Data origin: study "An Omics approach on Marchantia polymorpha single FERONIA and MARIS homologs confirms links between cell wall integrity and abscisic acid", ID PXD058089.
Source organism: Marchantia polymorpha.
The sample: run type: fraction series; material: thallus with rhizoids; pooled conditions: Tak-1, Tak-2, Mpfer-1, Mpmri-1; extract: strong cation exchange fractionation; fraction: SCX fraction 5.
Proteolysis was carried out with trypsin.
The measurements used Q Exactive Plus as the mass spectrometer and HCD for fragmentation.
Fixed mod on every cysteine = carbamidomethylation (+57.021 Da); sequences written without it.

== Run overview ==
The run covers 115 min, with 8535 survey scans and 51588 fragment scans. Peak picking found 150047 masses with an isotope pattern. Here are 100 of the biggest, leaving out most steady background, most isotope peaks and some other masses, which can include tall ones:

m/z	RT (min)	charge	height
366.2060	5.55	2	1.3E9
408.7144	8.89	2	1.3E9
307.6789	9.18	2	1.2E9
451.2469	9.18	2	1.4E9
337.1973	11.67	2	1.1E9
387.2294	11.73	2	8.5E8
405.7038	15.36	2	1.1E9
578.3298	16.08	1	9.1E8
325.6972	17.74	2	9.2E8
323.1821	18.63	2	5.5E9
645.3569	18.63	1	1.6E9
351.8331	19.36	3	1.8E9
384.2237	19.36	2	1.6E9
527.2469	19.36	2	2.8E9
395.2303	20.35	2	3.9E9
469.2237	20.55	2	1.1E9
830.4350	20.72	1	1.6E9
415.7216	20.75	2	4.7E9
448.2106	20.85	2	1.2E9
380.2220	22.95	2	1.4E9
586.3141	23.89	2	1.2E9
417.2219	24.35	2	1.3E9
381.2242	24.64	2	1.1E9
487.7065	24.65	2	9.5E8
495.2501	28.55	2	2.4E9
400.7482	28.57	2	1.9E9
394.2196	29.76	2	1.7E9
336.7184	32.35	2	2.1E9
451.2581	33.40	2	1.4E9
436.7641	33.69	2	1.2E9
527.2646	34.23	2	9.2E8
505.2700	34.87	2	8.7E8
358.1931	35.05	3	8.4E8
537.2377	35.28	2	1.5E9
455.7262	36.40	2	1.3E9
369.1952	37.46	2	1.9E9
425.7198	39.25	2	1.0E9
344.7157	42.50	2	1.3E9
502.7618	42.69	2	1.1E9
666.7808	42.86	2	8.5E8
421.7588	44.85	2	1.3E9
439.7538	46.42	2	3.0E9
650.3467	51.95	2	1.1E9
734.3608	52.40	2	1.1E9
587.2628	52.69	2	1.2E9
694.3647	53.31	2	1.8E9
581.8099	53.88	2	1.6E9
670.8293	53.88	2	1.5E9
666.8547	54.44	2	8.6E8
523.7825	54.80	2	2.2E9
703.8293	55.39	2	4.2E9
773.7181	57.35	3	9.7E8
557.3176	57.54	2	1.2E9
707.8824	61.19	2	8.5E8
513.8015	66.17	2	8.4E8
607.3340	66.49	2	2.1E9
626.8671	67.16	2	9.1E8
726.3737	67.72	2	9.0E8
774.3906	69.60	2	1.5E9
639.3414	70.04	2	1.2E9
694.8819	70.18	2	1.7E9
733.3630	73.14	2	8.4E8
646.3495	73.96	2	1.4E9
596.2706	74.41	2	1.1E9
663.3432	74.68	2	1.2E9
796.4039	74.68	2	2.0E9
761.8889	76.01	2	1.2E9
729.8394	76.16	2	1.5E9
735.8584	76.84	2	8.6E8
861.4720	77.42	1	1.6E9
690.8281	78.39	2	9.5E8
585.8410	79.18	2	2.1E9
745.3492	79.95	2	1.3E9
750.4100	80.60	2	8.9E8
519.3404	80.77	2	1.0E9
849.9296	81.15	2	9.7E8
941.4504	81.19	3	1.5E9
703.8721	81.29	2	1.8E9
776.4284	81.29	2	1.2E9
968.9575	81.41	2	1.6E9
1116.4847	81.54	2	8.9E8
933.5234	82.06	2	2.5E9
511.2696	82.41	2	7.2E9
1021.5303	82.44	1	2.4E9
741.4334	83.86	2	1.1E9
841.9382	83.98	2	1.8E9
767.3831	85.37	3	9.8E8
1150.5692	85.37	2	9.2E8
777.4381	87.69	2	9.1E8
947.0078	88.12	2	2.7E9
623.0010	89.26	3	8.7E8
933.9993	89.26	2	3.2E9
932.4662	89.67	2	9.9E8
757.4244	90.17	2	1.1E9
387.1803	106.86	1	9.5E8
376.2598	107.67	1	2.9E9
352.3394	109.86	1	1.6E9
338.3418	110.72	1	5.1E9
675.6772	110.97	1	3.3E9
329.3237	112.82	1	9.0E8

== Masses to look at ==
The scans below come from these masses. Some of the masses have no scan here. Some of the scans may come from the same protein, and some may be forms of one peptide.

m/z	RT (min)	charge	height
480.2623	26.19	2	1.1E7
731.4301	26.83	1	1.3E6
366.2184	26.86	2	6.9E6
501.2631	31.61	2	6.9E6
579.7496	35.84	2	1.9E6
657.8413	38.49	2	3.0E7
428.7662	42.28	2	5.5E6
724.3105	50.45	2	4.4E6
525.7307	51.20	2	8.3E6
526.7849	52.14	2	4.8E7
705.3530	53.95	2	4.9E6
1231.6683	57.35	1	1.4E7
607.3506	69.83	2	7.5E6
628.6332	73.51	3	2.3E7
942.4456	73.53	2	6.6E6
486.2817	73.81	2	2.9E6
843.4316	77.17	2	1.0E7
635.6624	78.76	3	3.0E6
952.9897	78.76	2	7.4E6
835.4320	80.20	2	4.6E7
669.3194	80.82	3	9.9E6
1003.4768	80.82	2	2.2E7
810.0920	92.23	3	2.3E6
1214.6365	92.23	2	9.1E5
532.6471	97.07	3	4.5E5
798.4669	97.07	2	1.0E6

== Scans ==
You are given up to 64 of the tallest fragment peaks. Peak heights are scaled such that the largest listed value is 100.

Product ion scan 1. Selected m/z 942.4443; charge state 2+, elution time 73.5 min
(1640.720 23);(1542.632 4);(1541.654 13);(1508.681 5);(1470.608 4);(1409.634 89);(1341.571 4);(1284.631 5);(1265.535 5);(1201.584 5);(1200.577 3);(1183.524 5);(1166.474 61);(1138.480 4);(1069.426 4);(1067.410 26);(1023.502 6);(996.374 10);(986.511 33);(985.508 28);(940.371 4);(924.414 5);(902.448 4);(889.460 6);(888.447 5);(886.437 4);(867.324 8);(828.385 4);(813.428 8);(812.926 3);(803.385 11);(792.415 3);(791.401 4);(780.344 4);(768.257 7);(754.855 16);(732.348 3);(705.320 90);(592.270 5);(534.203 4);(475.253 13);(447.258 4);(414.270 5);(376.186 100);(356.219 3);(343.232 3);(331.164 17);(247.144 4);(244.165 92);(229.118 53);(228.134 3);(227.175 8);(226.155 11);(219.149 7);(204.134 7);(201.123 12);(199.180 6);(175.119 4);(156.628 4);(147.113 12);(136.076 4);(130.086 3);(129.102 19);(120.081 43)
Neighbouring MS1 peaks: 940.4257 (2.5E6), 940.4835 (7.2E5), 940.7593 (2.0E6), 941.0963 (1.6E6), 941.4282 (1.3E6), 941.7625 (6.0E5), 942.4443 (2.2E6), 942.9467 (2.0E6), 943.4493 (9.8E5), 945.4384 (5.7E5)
First choice: DLFVPECHEDVEAVPK - almost certain
Source protein: Ig-like domain-containing protein (MARPO_0023s0068, A0A2R6XCJ3)
Fragment matches:
imm F 120.08
y1-H2O 129.10
y1-NH3 130.09
y1 147.11
a2 201.12
FV-CO internal 219.15
y2-H2O 226.16
b2 229.12
y2 244.17
FV internal 247.14
y3 343.23
b3 376.19
y4 414.27
a4 447.26
b4 475.25
y10++ 592.27
y12++ 705.32
y13++ 754.86
PECHED internal 768.26
y14++ 828.39
y8 886.44
y9 1023.50
y10 1183.52
b11 1341.57
y12 1409.63
b12 1470.61
y13 1508.68
b13 1541.65
b14 1640.72

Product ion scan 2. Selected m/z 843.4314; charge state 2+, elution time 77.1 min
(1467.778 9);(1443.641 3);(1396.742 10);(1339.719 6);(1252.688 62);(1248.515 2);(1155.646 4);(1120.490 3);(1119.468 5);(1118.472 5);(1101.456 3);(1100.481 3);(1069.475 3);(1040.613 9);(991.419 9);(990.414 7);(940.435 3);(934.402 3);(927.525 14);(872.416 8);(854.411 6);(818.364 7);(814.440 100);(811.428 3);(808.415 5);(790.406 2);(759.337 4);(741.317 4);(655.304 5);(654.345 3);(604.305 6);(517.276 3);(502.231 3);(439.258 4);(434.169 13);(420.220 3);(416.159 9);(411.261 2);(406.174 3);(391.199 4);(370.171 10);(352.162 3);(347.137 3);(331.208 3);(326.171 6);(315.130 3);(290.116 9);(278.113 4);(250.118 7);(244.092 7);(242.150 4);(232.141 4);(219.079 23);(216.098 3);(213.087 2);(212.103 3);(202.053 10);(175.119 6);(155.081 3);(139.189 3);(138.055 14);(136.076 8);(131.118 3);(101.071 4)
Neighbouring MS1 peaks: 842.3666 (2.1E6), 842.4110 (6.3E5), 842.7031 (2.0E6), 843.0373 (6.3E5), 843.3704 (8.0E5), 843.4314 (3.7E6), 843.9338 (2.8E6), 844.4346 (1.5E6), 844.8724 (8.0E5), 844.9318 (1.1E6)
First choice: AM(ox)AGSPDLIPISGEVGR - almost certain
Source protein: Ig-like domain-containing protein (MARPO_0023s0068, A0A2R6XCJ3)
Fragment matches:
b2-CH4SO 155.08
y1 175.12
PD internal 213.09
AGS internal 216.10
b2 219.08
y2 232.14
b3 290.12
PDL internal 326.17
y3 331.21
b4 347.14
b5-CH4SO 370.17
a5 406.17
IPIS internal 411.26
b5-H2O 416.16
b5 434.17
PDLI internal 439.26
y5 517.28
y6 604.31
b8-H2O 741.32
b8 759.34
b9-CH4SO 808.42
precursor-CH4SO++ 811.43
y8 814.44
b9-H2O 854.41
b9 872.42
y9 927.53
y10 1040.61
y12 1252.69
y13 1339.72
y14 1396.74
y15 1467.78

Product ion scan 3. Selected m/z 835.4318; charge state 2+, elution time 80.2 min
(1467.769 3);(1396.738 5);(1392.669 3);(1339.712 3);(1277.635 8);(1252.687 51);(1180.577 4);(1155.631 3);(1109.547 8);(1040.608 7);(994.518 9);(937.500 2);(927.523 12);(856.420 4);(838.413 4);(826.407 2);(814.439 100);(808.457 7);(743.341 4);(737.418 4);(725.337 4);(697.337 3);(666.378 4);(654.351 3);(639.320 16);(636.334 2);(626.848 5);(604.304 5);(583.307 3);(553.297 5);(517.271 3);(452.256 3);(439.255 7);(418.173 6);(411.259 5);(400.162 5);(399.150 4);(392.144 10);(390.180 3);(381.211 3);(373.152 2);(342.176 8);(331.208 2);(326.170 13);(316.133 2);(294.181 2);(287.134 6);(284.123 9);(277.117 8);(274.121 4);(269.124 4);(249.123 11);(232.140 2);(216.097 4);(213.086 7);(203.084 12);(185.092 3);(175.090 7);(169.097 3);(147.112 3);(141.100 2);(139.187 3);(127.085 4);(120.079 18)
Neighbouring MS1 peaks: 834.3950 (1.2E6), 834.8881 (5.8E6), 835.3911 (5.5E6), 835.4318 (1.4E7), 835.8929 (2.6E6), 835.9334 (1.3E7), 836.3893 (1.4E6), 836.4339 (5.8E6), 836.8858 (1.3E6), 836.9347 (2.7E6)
Compared with scan 2, the neutral mass is about 16.00 Da lighter. Shared peaks include that scan's y6, y8, y9, y10, y12, y13, y14 and y15. Moved by the same mass: scan 2's b2 to 203.08, b3 to 274.12, b5 to 418.17, b8 to 743.34, b9 to 856.42.
First choice: AMAGSPDLIPISGEVGR - almost certain
Source protein: Ig-like domain-containing protein (MARPO_0023s0068, A0A2R6XCJ3)
Fragment matches:
a2 175.09
SP internal 185.09
b2 203.08
PD internal 213.09
AGS internal 216.10
y2 232.14
b3 274.12
PDL internal 326.17
y3 331.21
a5 390.18
b5-H2O 400.16
IPIS internal 411.26
b5 418.17
PDLI internal 439.26
y5 517.27
PISGEV internal 583.31
y6 604.30
y12++ 626.85
b8 743.34
y8 814.44
b9-H2O 838.41
b9 856.42
y9 927.52
y10 1040.61
y11 1155.63
y12 1252.69
y13 1339.71
y14 1396.74
y15 1467.77
Probable second peptide in the scan: FEDPADGEAALTASFK (2+, m/z 834.89): y1 147.11, b2 277.12, y2 294.18, y3 381.21, b3 392.14, y5 553.30, y6 666.38, y7 737.42, y8 808.46, y9 937.50, y10 994.52, y11 1109.55, y12 1180.58, y13 1277.64, y14 1392.67

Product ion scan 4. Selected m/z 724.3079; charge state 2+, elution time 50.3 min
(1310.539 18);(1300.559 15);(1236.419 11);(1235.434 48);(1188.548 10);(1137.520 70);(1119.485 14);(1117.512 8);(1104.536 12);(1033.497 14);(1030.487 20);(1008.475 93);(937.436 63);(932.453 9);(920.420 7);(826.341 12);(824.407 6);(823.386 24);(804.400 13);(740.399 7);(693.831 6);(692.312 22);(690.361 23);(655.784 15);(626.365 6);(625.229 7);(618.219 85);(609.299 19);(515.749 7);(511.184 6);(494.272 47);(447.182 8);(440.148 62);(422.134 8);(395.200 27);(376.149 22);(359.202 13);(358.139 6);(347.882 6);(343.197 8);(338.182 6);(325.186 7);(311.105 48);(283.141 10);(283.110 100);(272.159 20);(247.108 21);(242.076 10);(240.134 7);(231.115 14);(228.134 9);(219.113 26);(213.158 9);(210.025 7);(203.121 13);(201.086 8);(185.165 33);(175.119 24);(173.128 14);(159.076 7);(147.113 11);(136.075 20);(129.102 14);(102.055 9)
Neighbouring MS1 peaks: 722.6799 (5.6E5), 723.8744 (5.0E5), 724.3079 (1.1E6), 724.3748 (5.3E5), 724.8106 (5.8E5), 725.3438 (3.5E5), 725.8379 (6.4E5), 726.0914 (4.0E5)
First choice: M(ox)YEANVDDVGYR - highly likely
Source protein: Ig-like domain-containing protein (MARPO_0023s0068, A0A2R6XCJ3)
Fragment matches:
imm E 102.06
imm Y 136.08
y1 175.12
EA internal 201.09
b2-CH4SO 247.11
a2 283.11
b2 311.11
y2 338.18
b3-CH4SO 376.15
y3 395.20
b3-H2O 422.13
b3 440.15
y4 494.27
b4 511.18
y5 609.30
b5 625.23
precursor-CH4SO++ 692.31
y7 823.39
y8-NH3 920.42
y8 937.44
y9 1008.48
y10 1137.52

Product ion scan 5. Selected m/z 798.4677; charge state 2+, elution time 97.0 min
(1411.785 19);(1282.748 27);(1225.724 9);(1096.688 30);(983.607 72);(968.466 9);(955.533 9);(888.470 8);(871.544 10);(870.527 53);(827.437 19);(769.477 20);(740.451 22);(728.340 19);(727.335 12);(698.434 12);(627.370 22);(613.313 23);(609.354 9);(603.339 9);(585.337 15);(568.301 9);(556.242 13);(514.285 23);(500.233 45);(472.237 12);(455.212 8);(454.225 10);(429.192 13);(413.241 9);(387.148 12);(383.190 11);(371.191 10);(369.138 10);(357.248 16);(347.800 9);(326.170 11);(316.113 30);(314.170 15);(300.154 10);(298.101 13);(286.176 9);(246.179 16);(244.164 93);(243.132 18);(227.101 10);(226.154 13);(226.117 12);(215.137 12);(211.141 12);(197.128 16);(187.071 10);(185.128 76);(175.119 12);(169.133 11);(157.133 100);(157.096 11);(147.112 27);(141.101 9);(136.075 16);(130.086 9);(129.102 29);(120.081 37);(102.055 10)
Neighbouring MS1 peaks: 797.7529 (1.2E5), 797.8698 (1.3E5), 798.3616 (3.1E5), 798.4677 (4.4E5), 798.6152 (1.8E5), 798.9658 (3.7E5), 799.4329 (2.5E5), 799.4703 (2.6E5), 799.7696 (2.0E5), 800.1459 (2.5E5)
First choice: AIEGEILTALEVIPK - almost certain
Source protein: Ig-like domain-containing protein (MARPO_0023s0068, A0A2R6XCJ3)
Fragment matches:
imm E 102.06
y1-H2O 129.10
y1-NH3 130.09
y1 147.11
a2 157.13
b2 185.13
EG internal 187.07
LT-H2O internal 197.13
IP internal 211.14
LT internal 215.14
y2-H2O 226.15
IE internal 243.13
y2 244.16
a3 286.18
EGE-H2O internal 298.10
IEG internal 300.15
b3 314.17
EGE internal 316.11
y3 357.25
b4 371.19
IEGE internal 429.19
a5 472.24
b5 500.23
b6 613.31
y6 698.43
y7 769.48
b8 827.44
y8 870.53
y9 983.61
y10 1096.69
y11 1225.72
y12 1282.75
y13 1411.79

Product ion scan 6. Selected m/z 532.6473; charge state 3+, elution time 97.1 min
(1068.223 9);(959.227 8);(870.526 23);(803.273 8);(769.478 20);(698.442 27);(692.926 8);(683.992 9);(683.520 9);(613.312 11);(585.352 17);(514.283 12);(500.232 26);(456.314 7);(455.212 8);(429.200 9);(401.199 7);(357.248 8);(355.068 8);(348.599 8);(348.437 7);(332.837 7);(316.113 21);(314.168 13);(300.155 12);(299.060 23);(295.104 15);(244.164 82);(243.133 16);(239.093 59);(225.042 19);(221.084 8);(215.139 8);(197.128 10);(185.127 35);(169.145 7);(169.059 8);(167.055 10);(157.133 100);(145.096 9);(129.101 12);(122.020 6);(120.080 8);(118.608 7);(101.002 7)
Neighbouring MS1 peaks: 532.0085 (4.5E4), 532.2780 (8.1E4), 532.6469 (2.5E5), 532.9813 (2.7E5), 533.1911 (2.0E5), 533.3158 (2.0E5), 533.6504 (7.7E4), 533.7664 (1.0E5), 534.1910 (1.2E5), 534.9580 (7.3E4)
Same neutral mass as scan 5, in a different charge state and at about the same time. The peaks in common include that scan's b3, b5, b6, y2, y3, y6, y7 and y8.
First choice: AIEGEILTALEVIPK - almost certain
Source protein: Ig-like domain-containing protein (MARPO_0023s0068, A0A2R6XCJ3)
Fragment matches:
y1-H2O 129.10
a2 157.13
b2 185.13
LT-H2O internal 197.13
LT internal 215.14
IE internal 243.13
y2 244.16
IEG internal 300.16
b3 314.17
EGE internal 316.11
y3 357.25
y4 456.31
b5 500.23
y5 585.35
b6 613.31
y6 698.44
y7 769.48
y8 870.53

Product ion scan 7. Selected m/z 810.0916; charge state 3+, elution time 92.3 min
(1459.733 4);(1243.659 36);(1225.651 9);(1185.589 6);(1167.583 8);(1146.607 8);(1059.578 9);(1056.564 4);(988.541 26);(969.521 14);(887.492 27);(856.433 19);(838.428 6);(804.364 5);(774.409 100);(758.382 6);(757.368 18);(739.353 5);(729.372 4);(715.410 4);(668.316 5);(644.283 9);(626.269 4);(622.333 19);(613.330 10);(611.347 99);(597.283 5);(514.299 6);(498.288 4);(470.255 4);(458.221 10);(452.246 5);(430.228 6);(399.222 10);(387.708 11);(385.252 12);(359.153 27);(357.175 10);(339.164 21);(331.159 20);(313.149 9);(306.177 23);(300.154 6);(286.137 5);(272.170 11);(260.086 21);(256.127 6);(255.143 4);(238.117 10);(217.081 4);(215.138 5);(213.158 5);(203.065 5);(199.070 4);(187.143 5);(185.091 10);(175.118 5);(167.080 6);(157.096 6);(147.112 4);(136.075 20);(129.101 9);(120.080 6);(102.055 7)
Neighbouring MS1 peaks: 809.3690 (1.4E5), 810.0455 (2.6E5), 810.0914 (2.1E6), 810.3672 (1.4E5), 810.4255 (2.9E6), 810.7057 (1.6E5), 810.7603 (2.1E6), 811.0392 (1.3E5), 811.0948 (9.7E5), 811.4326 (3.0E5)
First choice: SDGVVGELVLSEPSATIYPELPR - almost certain
Source protein: Ig-like domain-containing protein (MARPO_0023s0068, A0A2R6XCJ3)
Fragment matches:
imm E 102.06
GV-CO internal 129.10
imm Y 136.08
GV internal 157.10
PS-H2O internal 167.08
y1 175.12
PS internal 185.09
TI-CO internal 187.14
SE-H2O internal 199.07
b2 203.07
LV internal 213.16
TI internal 215.14
SE internal 217.08
PSA-H2O internal 238.12
y2-NH3 255.14
PSA internal 256.13
b3 260.09
y2 272.17
VGE internal 286.14
GEL internal 300.15
y5++ 306.18
a4 331.16
PSAT internal 357.18
b4 359.15
y3 385.25
y6++ 387.71
VGEL internal 399.22
a5 430.23
b5 458.22
PSATI internal 470.26
y4 514.30
y5 611.35
y11-H2O++ 613.33
y11++ 622.33
b7-H2O 626.27
b7 644.28
a8 729.37
b8-H2O 739.35
b8 757.37
y6 774.41
b9-H2O 838.43
b9 856.43
y7 887.49
b10 969.52
y8 988.54
y9 1059.58
y10 1146.61
b12-H2O 1167.58
b12 1185.59
y11-H2O 1225.65
y11 1243.66
y13 1459.73

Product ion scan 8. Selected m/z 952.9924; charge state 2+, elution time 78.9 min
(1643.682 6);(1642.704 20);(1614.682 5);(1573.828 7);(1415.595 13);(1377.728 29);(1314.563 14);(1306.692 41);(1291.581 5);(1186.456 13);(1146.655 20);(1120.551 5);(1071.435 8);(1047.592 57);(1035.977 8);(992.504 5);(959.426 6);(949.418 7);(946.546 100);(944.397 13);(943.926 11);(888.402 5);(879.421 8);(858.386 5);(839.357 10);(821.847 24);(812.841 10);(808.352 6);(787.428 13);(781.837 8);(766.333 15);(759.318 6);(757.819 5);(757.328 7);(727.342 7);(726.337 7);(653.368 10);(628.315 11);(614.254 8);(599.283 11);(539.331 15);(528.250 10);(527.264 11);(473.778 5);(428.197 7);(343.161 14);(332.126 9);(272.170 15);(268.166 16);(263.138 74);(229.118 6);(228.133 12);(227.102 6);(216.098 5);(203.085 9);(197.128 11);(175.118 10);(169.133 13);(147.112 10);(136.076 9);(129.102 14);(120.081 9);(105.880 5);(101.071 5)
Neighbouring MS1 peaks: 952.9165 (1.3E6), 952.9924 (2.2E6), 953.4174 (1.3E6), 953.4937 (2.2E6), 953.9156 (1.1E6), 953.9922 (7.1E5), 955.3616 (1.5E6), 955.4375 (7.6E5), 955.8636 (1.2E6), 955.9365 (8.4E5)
First choice: MAEPVACVTPPVNPGLPR - almost certain
Source protein: Ig-like domain-containing protein (MARPO_0023s0068, A0A2R6XCJ3)
Fragment matches:
PV-CO internal 169.13
y1 175.12
PV internal 197.13
b2 203.09
EP internal 227.10
PVA internal 268.17
y2 272.17
b3 332.13
PVAC internal 428.20
y9++ 473.78
PVACV internal 527.26
b5 528.25
y5 539.33
b6 599.28
PVACVT internal 628.32
y6 653.37
b7 759.32
y15++ 787.43
b8 858.39
y9 946.55
b9 959.43
y10 1047.59
y11 1146.66
y12 1306.69
y13 1377.73
y15 1573.83

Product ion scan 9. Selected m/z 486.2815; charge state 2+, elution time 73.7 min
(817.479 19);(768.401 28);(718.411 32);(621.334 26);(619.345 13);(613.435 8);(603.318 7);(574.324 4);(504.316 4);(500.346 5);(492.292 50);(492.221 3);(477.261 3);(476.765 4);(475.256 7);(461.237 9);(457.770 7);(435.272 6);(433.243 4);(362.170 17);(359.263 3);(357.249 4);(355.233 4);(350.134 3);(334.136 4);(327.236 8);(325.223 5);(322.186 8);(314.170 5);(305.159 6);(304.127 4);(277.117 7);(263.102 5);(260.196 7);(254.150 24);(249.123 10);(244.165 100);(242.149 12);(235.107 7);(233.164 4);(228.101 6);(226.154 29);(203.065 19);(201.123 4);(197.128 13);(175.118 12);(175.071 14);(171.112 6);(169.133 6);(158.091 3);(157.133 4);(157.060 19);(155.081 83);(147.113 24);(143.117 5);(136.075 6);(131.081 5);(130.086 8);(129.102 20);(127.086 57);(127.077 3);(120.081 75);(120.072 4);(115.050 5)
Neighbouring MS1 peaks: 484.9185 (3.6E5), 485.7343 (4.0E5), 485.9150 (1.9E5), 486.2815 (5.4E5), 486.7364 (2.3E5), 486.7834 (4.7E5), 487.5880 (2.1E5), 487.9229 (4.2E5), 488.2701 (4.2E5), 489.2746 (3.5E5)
First choice: GPVVDFIPK - almost certain
Source protein: Tyrosinase copper-binding domain-containing protein (AXG93_786s1290, A0A176WHX1)
Fragment matches:
imm F 120.08
a2 127.09
y1-H2O 129.10
y1-NH3 130.09
y1 147.11
b2 155.08
PV-CO internal 169.13
PV internal 197.13
a3 226.15
DF-CO internal 235.11
y2 244.17
b3 254.15
DF internal 263.10
VVD internal 314.17
y3 357.25
VDF internal 362.17
y8++ 457.77
VVDF internal 461.24
VDFI internal 475.26
y4 504.32
y5 619.35
y6 718.41
y7 817.48
Probable second peptide in the scan: SDFEGIFR (2+, m/z 485.74): y1 175.12, b2 203.07, y2 322.19, b3 350.13, y3 435.27, y4 492.29, y5 621.33, y6 768.40

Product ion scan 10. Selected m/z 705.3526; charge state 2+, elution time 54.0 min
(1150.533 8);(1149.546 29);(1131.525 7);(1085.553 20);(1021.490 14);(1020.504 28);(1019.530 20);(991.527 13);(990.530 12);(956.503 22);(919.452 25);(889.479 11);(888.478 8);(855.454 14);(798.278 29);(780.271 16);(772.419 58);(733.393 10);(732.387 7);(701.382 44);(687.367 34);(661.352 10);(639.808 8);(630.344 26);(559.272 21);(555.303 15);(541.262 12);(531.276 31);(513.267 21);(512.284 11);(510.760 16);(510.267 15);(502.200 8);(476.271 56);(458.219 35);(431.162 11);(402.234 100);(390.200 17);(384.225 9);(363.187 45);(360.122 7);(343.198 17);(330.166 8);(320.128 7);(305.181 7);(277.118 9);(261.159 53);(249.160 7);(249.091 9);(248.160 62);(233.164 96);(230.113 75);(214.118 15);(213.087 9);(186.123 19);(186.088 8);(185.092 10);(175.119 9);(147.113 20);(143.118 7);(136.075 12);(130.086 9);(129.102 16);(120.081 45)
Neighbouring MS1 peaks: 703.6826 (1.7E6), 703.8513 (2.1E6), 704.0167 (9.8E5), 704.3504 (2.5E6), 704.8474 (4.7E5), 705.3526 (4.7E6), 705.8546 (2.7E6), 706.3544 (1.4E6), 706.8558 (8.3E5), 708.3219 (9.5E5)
First choice: LFETM(ox)AAVEPSAK - almost certain
Source protein: Phosphoribulokinase/uridine kinase domain-containing protein (Mp_1g09250, A0AAF6AN75)
Fragment matches:
imm F 120.08
y1-H2O 129.10
y1-NH3 130.09
y1 147.11
PS internal 185.09
a2 233.16
TM(ox) internal 249.09
b2 261.16
FE internal 277.12
y3 305.18
TM(ox)A internal 320.13
y4-H2O 384.23
b3 390.20
y4 402.23
y10++ 510.76
y5-H2O 513.27
y5 531.28
y6 630.34
y12-H2O++ 639.81
y7 701.38
y8 772.42
y9-CH4SO 855.45
y9 919.45
y10-CH4SO 956.50
y10 1020.50
y11-CH4SO 1085.55
y11-H2O 1131.53
y11 1149.55

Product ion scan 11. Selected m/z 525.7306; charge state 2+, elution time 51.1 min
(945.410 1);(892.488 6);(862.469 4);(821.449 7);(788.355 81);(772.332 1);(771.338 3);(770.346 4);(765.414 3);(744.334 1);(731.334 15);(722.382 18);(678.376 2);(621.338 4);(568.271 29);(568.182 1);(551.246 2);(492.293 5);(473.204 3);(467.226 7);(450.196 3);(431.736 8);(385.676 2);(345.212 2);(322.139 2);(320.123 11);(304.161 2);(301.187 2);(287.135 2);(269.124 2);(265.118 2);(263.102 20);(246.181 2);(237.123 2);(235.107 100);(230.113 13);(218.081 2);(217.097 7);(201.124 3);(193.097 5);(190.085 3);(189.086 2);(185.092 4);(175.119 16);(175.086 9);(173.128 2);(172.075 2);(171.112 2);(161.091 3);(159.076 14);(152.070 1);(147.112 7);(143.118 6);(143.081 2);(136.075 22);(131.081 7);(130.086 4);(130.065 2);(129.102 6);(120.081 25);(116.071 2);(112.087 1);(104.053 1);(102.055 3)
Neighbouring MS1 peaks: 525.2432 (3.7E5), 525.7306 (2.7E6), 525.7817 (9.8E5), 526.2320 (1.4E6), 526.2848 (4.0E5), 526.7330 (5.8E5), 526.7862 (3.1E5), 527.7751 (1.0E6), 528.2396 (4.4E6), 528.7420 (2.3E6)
First choice: DFGYTYER - almost certain
Source protein: Tyrosinase copper-binding domain-containing protein (AXG93_786s1290, A0A176WHX1)
Fragment matches:
imm E 102.06
imm R-NH3 112.09
imm F 120.08
imm Y 136.08
y1 175.12
a2 235.11
YT-CO internal 237.12
b2 263.10
YT internal 265.12
y2-NH3 287.14
y2 304.16
b3 320.12
GYT internal 322.14
y6-H2O++ 385.68
y3-NH3 450.20
y3 467.23
y4-NH3 551.25
y4 568.27
y5 731.33
y6-H2O 770.35
y6 788.36
Probable second peptide in the scan: SAAVTEAFVR (2+, m/z 525.78): b2 159.08, b3 230.11, y4 492.29, y5 621.34, y6 722.38, y7 821.45, y8 892.49

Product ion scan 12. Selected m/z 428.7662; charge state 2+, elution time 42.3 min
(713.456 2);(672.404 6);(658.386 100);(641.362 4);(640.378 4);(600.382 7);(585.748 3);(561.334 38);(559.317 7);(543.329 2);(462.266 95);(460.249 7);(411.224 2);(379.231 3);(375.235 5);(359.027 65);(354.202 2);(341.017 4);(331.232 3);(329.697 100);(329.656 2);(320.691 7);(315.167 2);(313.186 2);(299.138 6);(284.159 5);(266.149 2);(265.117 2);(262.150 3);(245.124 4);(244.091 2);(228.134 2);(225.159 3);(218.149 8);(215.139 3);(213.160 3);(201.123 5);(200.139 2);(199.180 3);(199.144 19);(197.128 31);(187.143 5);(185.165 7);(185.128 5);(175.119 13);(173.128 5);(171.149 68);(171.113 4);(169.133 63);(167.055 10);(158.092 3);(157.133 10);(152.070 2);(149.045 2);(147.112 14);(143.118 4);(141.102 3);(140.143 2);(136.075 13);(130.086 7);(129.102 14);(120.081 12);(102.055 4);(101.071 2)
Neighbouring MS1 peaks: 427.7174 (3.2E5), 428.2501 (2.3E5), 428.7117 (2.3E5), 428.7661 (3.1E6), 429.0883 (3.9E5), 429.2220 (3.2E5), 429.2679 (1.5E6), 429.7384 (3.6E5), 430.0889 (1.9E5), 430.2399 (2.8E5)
First choice: VVPVSISR - almost certain
Source protein: Protein CLP1 homolog (AXG93_4003s1150, A0A176W9A2)
Fragment matches:
y1-NH3 158.09
VP-CO internal 169.13
a2 171.15
SI-CO internal 173.13
y1 175.12
VP internal 197.13
b2 199.14
SI internal 201.12
y2-NH3 245.12
y2 262.15
PVS-H2O internal 266.15
PVS internal 284.16
y6-H2O++ 320.69
y6++ 329.70
y3 375.24
y7++ 379.23
y4 462.27
y5-H2O 543.33
y5 561.33
y6-H2O 640.38
y6-NH3 641.36
y6 658.39

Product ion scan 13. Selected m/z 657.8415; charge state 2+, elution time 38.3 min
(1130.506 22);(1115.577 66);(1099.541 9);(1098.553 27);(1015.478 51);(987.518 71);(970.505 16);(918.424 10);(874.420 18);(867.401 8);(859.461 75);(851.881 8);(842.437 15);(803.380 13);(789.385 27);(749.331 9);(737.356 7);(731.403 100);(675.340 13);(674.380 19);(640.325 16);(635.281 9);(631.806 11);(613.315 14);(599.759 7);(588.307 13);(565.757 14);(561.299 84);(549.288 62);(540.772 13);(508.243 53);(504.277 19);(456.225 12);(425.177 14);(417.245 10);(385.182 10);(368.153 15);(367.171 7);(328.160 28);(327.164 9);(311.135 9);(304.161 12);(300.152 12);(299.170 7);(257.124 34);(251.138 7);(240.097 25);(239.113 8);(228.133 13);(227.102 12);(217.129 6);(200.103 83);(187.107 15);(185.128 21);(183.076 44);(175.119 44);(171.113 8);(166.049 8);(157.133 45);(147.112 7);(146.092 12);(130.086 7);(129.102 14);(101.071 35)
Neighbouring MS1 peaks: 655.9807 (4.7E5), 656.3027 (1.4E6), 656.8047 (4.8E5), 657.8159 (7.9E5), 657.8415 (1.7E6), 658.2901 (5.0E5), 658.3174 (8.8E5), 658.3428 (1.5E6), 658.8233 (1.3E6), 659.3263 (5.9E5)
First choice: AQQQQGLGSLER - almost certain
Source protein: Ig-like domain-containing protein (MARPO_0023s0068, A0A2R6XCJ3)
Fragment matches:
imm Q 101.07
GL internal 171.11
y1 175.12
b2-NH3 183.08
b2 200.10
GLG internal 228.13
QQ internal 257.12
QGL internal 299.17
y2 304.16
b3-NH3 311.14
b3 328.16
QQQ internal 385.18
y3 417.25
y4 504.28
y10-H2O++ 549.29
y5 561.30
y11-H2O++ 613.32
y6 674.38
y7 731.40
b7-NH3 737.36
y8-NH3 842.44
y8 859.46
y9 987.52
y10-NH3 1098.55
y10 1115.58

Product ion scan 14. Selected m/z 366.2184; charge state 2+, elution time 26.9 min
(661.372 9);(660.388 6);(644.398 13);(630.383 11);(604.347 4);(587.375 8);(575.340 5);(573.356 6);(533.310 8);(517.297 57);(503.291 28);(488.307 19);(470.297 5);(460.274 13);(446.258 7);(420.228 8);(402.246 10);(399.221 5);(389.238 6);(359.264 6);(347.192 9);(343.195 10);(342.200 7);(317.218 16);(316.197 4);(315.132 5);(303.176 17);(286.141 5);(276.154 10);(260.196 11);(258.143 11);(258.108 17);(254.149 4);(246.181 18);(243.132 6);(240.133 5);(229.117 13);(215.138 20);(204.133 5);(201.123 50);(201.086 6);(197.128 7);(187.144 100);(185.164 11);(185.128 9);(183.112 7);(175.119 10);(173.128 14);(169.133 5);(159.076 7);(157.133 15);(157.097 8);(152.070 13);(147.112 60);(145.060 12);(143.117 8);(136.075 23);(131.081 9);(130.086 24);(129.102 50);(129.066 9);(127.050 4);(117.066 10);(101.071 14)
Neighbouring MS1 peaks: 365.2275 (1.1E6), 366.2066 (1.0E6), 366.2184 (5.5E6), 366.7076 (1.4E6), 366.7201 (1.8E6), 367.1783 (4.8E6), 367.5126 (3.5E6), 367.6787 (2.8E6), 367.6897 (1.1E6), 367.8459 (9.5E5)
First choice: SGVEIVK - almost certain
Source protein: Protein CLP1 homolog (AXG93_4003s1150, A0A176W9A2)
Fragment matches:
a2 117.07
b2-H2O 127.05
y1-H2O 129.10
y1-NH3 130.09
b2 145.06
y1 147.11
y2 246.18
y3 359.26
y4-H2O 470.30
y4 488.31
y5 587.38
y6 644.40
Probable second peptide in the scan: GTLALEK (2+, m/z 366.22): b2 159.08, y2 276.15, b4 343.20, y3 389.24, y4 460.27, y5 573.36

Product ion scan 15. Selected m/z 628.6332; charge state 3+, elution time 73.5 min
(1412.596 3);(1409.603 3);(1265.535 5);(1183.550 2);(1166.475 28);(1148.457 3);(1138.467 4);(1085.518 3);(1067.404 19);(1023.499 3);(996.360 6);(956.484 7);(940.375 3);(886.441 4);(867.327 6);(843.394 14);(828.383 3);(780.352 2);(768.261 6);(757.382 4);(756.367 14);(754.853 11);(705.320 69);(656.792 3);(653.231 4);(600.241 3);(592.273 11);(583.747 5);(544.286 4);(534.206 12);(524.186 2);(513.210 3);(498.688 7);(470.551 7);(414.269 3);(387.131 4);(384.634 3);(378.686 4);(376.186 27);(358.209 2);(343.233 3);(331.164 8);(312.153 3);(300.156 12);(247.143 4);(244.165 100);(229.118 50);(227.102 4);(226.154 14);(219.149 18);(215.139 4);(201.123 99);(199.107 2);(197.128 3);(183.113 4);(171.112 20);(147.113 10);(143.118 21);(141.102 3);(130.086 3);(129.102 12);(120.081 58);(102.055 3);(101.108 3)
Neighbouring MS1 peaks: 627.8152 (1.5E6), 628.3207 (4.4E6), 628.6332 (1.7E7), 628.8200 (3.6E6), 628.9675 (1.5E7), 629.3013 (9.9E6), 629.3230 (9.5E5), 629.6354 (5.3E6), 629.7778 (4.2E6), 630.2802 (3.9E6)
Same neutral mass as scan 1, at another charge and at about the same time. Recurring here: scan 1's y4, y8, y9, y10, y10++, y12++, y13++ and y14++.
First choice: DLFVPECHEDVEAVPK - almost certain
Source protein: Ig-like domain-containing protein (MARPO_0023s0068, A0A2R6XCJ3)
Fragment matches:
imm K 101.11
imm E 102.06
imm F 120.08
y1-H2O 129.10
y1-NH3 130.09
AV-CO internal 143.12
y1 147.11
AV internal 171.11
VP internal 197.13
PE-CO internal 199.11
a2 201.12
FV-CO internal 219.15
y2-H2O 226.15
PE internal 227.10
b2 229.12
y2 244.17
FV internal 247.14
VEA internal 300.16
y3 343.23
b3 376.19
PEC internal 387.13
y4 414.27
y10++ 592.27
PECHE internal 653.23
y11++ 656.79
y12++ 705.32
y13++ 754.85
PECHED internal 768.26
y14++ 828.38
y8 886.44
y9 1023.50
y10 1183.55

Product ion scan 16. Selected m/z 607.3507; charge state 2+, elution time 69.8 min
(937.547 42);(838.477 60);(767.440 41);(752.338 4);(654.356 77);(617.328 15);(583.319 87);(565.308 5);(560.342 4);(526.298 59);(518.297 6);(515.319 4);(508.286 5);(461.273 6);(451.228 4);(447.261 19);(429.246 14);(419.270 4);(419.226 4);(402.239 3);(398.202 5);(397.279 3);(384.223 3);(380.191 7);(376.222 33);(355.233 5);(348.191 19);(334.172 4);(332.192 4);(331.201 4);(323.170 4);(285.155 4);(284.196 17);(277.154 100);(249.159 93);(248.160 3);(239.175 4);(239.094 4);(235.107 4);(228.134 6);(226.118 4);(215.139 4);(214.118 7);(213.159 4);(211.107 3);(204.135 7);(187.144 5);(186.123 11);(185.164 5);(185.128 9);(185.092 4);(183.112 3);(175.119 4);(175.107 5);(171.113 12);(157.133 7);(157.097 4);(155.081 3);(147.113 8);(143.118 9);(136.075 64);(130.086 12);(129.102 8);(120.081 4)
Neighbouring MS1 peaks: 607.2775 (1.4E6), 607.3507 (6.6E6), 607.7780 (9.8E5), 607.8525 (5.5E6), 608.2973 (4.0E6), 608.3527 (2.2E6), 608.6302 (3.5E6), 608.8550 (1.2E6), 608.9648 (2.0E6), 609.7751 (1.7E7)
First choice: YLVALAGPPGAGK - almost certain
Source protein: Phosphoribulokinase/uridine kinase domain-containing protein (Mp_1g09250, A0AAF6AN75)
Fragment matches:
y1-H2O 129.10
y1-NH3 130.09
imm Y 136.08
VA-CO internal 143.12
y1 147.11
GP internal 155.08
AL-CO internal 157.13
VA internal 171.11
AL internal 185.13
LV-CO internal 185.16
y2-H2O 186.12
y2 204.14
LV internal 213.16
AGP internal 226.12
a2 249.16
b2 277.15
LVA internal 284.20
AGPP internal 323.17
y4 332.19
VALA internal 355.23
b3 376.22
PPGAG internal 380.19
y9++ 384.22
LVAL internal 397.28
y5 429.25
b4 447.26
y6 526.30
b5 560.34
y7 583.32
y8 654.36
y9 767.44
y10 838.48
y11 937.55

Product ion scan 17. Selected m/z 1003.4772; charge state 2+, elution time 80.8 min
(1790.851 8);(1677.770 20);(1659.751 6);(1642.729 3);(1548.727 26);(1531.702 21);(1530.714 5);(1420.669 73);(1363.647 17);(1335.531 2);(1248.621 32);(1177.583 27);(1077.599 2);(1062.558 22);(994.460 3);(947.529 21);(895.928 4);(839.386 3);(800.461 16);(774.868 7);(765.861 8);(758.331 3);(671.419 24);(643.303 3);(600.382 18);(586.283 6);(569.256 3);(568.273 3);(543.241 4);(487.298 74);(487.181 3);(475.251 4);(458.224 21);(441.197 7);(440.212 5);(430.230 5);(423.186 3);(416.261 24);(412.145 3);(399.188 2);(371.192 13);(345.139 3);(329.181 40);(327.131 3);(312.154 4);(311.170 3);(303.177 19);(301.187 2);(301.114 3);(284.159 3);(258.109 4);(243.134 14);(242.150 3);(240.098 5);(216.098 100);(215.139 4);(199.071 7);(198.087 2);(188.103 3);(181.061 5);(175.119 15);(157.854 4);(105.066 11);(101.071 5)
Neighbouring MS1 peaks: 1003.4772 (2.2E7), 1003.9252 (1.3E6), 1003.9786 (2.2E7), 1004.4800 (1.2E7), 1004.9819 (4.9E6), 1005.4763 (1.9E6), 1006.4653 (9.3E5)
First choice: SQLEQGDADDFEAIALQR - almost certain
Source protein: Ig-like domain-containing protein (MARPO_0023s0068, A0A2R6XCJ3)
Fragment matches:
imm Q 101.07
y1 175.12
a2 188.10
b2-H2O 198.09
b2-NH3 199.07
LE-CO internal 215.14
b2 216.10
EQ-H2O internal 240.10
QL internal 242.15
LE internal 243.13
EQ internal 258.11
QGD internal 301.11
a3 301.19
y2 303.18
b3-H2O 311.17
b3-NH3 312.15
b3 329.18
QLE internal 371.19
y3 416.26
a4 430.23
b4-H2O 440.21
b4-NH3 441.20
b4 458.22
y4 487.30
b5-H2O 568.27
b5-NH3 569.26
b5 586.28
y5 600.38
b6 643.30
y6 671.42
b7 758.33
y14-H2O++ 765.86
y14++ 774.87
y7 800.46
y15++ 839.39
y16++ 895.93
y8 947.53
y9 1062.56
y10 1177.58
y11 1248.62
b12 1335.53
y12 1363.65
y13 1420.67
y14-H2O 1530.71
y14-NH3 1531.70
y14 1548.73
y15-H2O 1659.75
y15 1677.77
y16 1790.85

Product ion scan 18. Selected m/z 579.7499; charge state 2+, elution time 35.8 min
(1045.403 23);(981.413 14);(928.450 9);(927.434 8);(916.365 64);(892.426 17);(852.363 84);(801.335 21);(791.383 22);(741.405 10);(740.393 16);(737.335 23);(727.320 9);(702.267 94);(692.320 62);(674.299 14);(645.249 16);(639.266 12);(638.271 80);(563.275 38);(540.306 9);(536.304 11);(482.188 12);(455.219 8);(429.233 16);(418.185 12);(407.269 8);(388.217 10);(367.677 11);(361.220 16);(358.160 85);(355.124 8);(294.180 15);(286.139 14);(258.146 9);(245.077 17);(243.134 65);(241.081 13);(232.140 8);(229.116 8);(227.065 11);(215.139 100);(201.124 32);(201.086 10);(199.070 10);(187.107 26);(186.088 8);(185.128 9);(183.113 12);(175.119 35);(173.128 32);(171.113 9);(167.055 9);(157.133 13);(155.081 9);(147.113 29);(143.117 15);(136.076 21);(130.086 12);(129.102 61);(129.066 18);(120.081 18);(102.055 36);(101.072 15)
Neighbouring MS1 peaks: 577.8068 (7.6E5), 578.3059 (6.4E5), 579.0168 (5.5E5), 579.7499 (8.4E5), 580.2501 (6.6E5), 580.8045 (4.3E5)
First choice: LEDVGYCM(ox)R - almost certain
Source protein: Ig-like domain-containing protein (MARPO_0023s0068, A0A2R6XCJ3)
Fragment matches:
imm E 102.06
imm Y 136.08
y1 175.12
a2 215.14
b2 243.13
b3 358.16
y3-CH4SO 418.19
y3 482.19
y5-CH4SO 638.27
y4 645.25
y5 702.27
y6-CH4SO 737.34
y6 801.34
y7-CH4SO 852.36
y7 916.37
y8-CH4SO 981.41
y8 1045.40

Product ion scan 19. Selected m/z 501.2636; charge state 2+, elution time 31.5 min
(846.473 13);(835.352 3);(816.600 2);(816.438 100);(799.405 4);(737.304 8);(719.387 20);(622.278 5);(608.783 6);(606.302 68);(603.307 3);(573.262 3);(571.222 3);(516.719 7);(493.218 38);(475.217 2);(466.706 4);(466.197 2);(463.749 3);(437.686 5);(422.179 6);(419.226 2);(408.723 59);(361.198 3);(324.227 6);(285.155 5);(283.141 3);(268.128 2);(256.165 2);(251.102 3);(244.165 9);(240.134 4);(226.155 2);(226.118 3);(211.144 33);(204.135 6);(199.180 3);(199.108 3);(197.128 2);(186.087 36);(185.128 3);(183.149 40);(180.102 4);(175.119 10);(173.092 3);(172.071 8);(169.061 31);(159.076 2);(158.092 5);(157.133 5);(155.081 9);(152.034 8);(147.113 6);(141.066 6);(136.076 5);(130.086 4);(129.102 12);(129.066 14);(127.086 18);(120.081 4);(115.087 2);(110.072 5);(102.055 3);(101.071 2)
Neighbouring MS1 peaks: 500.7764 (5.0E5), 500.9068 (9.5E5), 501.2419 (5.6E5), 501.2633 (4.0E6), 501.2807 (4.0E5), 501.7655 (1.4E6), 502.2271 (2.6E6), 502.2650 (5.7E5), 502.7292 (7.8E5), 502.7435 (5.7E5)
First choice: GQPLIACSR - almost certain
Source protein: Ig-like domain-containing protein (MARPO_0023s0068, A0A2R6XCJ3)
Fragment matches:
imm Q 101.07
IA-CO internal 157.13
a2 158.09
b2-NH3 169.06
y1 175.12
PL-CO internal 183.15
IA internal 185.13
b2 186.09
PL internal 211.14
QP internal 226.12
b3 283.14
PLI internal 324.23
y7++ 408.72
y3 422.18
y8-H2O++ 463.75
y4 493.22
y5 606.30
y6 719.39
y7-NH3 799.41
y7 816.44

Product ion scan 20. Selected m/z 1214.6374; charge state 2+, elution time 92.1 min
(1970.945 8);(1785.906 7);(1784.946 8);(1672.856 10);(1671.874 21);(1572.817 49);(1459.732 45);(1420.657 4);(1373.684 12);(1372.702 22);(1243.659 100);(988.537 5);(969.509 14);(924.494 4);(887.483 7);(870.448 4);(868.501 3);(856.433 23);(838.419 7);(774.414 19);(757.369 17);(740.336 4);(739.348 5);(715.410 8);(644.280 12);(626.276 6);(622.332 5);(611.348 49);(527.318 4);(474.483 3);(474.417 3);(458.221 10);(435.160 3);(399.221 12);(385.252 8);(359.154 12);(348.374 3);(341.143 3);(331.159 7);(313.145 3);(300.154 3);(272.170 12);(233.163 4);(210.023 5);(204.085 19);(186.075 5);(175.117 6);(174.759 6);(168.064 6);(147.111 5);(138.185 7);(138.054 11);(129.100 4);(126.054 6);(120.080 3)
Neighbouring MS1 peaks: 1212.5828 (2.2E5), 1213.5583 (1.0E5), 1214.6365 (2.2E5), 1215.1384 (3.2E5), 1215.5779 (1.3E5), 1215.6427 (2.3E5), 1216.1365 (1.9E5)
The same neutral mass as scan 7, at another charge and at about the same time. Shared peaks include scan 7's y3, y5, y6, y7, y8, y11, y11++ and y13.
First choice: SDGVVGELVLSEPSATIYPELPR - almost certain
Source protein: Ig-like domain-containing protein (MARPO_0023s0068, A0A2R6XCJ3)
Fragment matches:
y1 175.12
y2 272.17
GEL internal 300.15
a4 331.16
b4-H2O 341.14
b4 359.15
y3 385.25
VGEL internal 399.22
b5 458.22
y5 611.35
y11++ 622.33
b7-H2O 626.28
b7 644.28
b8-H2O 739.35
b8 757.37
y6 774.41
b9-H2O 838.42
b9 856.43
y7 887.48
b10 969.51
y8 988.54
y11 1243.66
y12 1372.70
y13 1459.73
y14 1572.82
y15 1671.87
y16 1784.95

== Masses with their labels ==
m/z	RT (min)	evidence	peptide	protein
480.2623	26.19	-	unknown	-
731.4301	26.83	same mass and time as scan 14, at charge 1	SGVEIVK	Protein CLP1 homolog (A0A176W9A2)
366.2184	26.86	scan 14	SGVEIVK	Protein CLP1 homolog (A0A176W9A2)
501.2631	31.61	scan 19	GQPLIACSR	Ig-like domain-containing protein (A0A2R6XCJ3)
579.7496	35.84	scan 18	LEDVGYCM(ox)R	Ig-like domain-containing protein (A0A2R6XCJ3)
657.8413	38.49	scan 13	AQQQQGLGSLER	Ig-like domain-containing protein (A0A2R6XCJ3)
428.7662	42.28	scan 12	VVPVSISR	Protein CLP1 homolog (A0A176W9A2)
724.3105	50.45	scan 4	M(ox)YEANVDDVGYR	Ig-like domain-containing protein (A0A2R6XCJ3)
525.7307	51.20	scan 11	DFGYTYER	Tyrosinase copper-binding domain-containing protein (A0A176WHX1)
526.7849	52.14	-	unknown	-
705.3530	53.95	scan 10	LFETM(ox)AAVEPSAK	Phosphoribulokinase/uridine kinase domain-containing protein (A0AAF6AN75)
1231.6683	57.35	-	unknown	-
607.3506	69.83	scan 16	YLVALAGPPGAGK	Phosphoribulokinase/uridine kinase domain-containing protein (A0AAF6AN75)
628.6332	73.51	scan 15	DLFVPECHEDVEAVPK	Ig-like domain-containing protein (A0A2R6XCJ3)
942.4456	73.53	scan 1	DLFVPECHEDVEAVPK	Ig-like domain-containing protein (A0A2R6XCJ3)
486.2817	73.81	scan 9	GPVVDFIPK	Tyrosinase copper-binding domain-containing protein (A0A176WHX1)
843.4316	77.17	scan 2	AM(ox)AGSPDLIPISGEVGR	Ig-like domain-containing protein (A0A2R6XCJ3)
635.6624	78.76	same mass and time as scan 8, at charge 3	MAEPVACVTPPVNPGLPR	Ig-like domain-containing protein (A0A2R6XCJ3)
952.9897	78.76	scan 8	MAEPVACVTPPVNPGLPR	Ig-like domain-containing protein (A0A2R6XCJ3)
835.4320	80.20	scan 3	AMAGSPDLIPISGEVGR	Ig-like domain-containing protein (A0A2R6XCJ3)
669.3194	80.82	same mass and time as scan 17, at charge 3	SQLEQGDADDFEAIALQR	Ig-like domain-containing protein (A0A2R6XCJ3)
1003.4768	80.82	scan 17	SQLEQGDADDFEAIALQR	Ig-like domain-containing protein (A0A2R6XCJ3)
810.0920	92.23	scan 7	SDGVVGELVLSEPSATIYPELPR	Ig-like domain-containing protein (A0A2R6XCJ3)
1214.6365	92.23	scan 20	SDGVVGELVLSEPSATIYPELPR	Ig-like domain-containing protein (A0A2R6XCJ3)
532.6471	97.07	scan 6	AIEGEILTALEVIPK	Ig-like domain-containing protein (A0A2R6XCJ3)
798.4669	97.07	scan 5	AIEGEILTALEVIPK	Ig-like domain-containing protein (A0A2R6XCJ3)

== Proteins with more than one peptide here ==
- Scans 1, 2, 3, 4, 5, 6, 7, 8, 13, 15, 17, 18, 19 and 20: 10 peptides of Ig-like domain-containing protein (MARPO_0023s0068, A0A2R6XCJ3). These scans cover residues 1360-1375, 1440-1448, 1529-1551, 1561-1575, 1597-1614, 1622-1630, 1642-1659, 1696-1724 and 1783-1794 of its 1885 residues.
- Scans 9 and 11: 2 peptides of Tyrosinase copper-binding domain-containing protein (AXG93_786s1290, A0A176WHX1). These scans cover residues 59-67 and 336-343 of its 364 residues.
- Scans 10 and 16: 2 peptides of Phosphoribulokinase/uridine kinase domain-containing protein (Mp_1g09250, A0AAF6AN75). These scans cover residues 113-138 of its 335 residues.
- Scans 12 and 14: 2 peptides of Protein CLP1 homolog (AXG93_4003s1150, A0A176W9A2). These scans cover residues 451-457 and 532-539 of its 598 residues.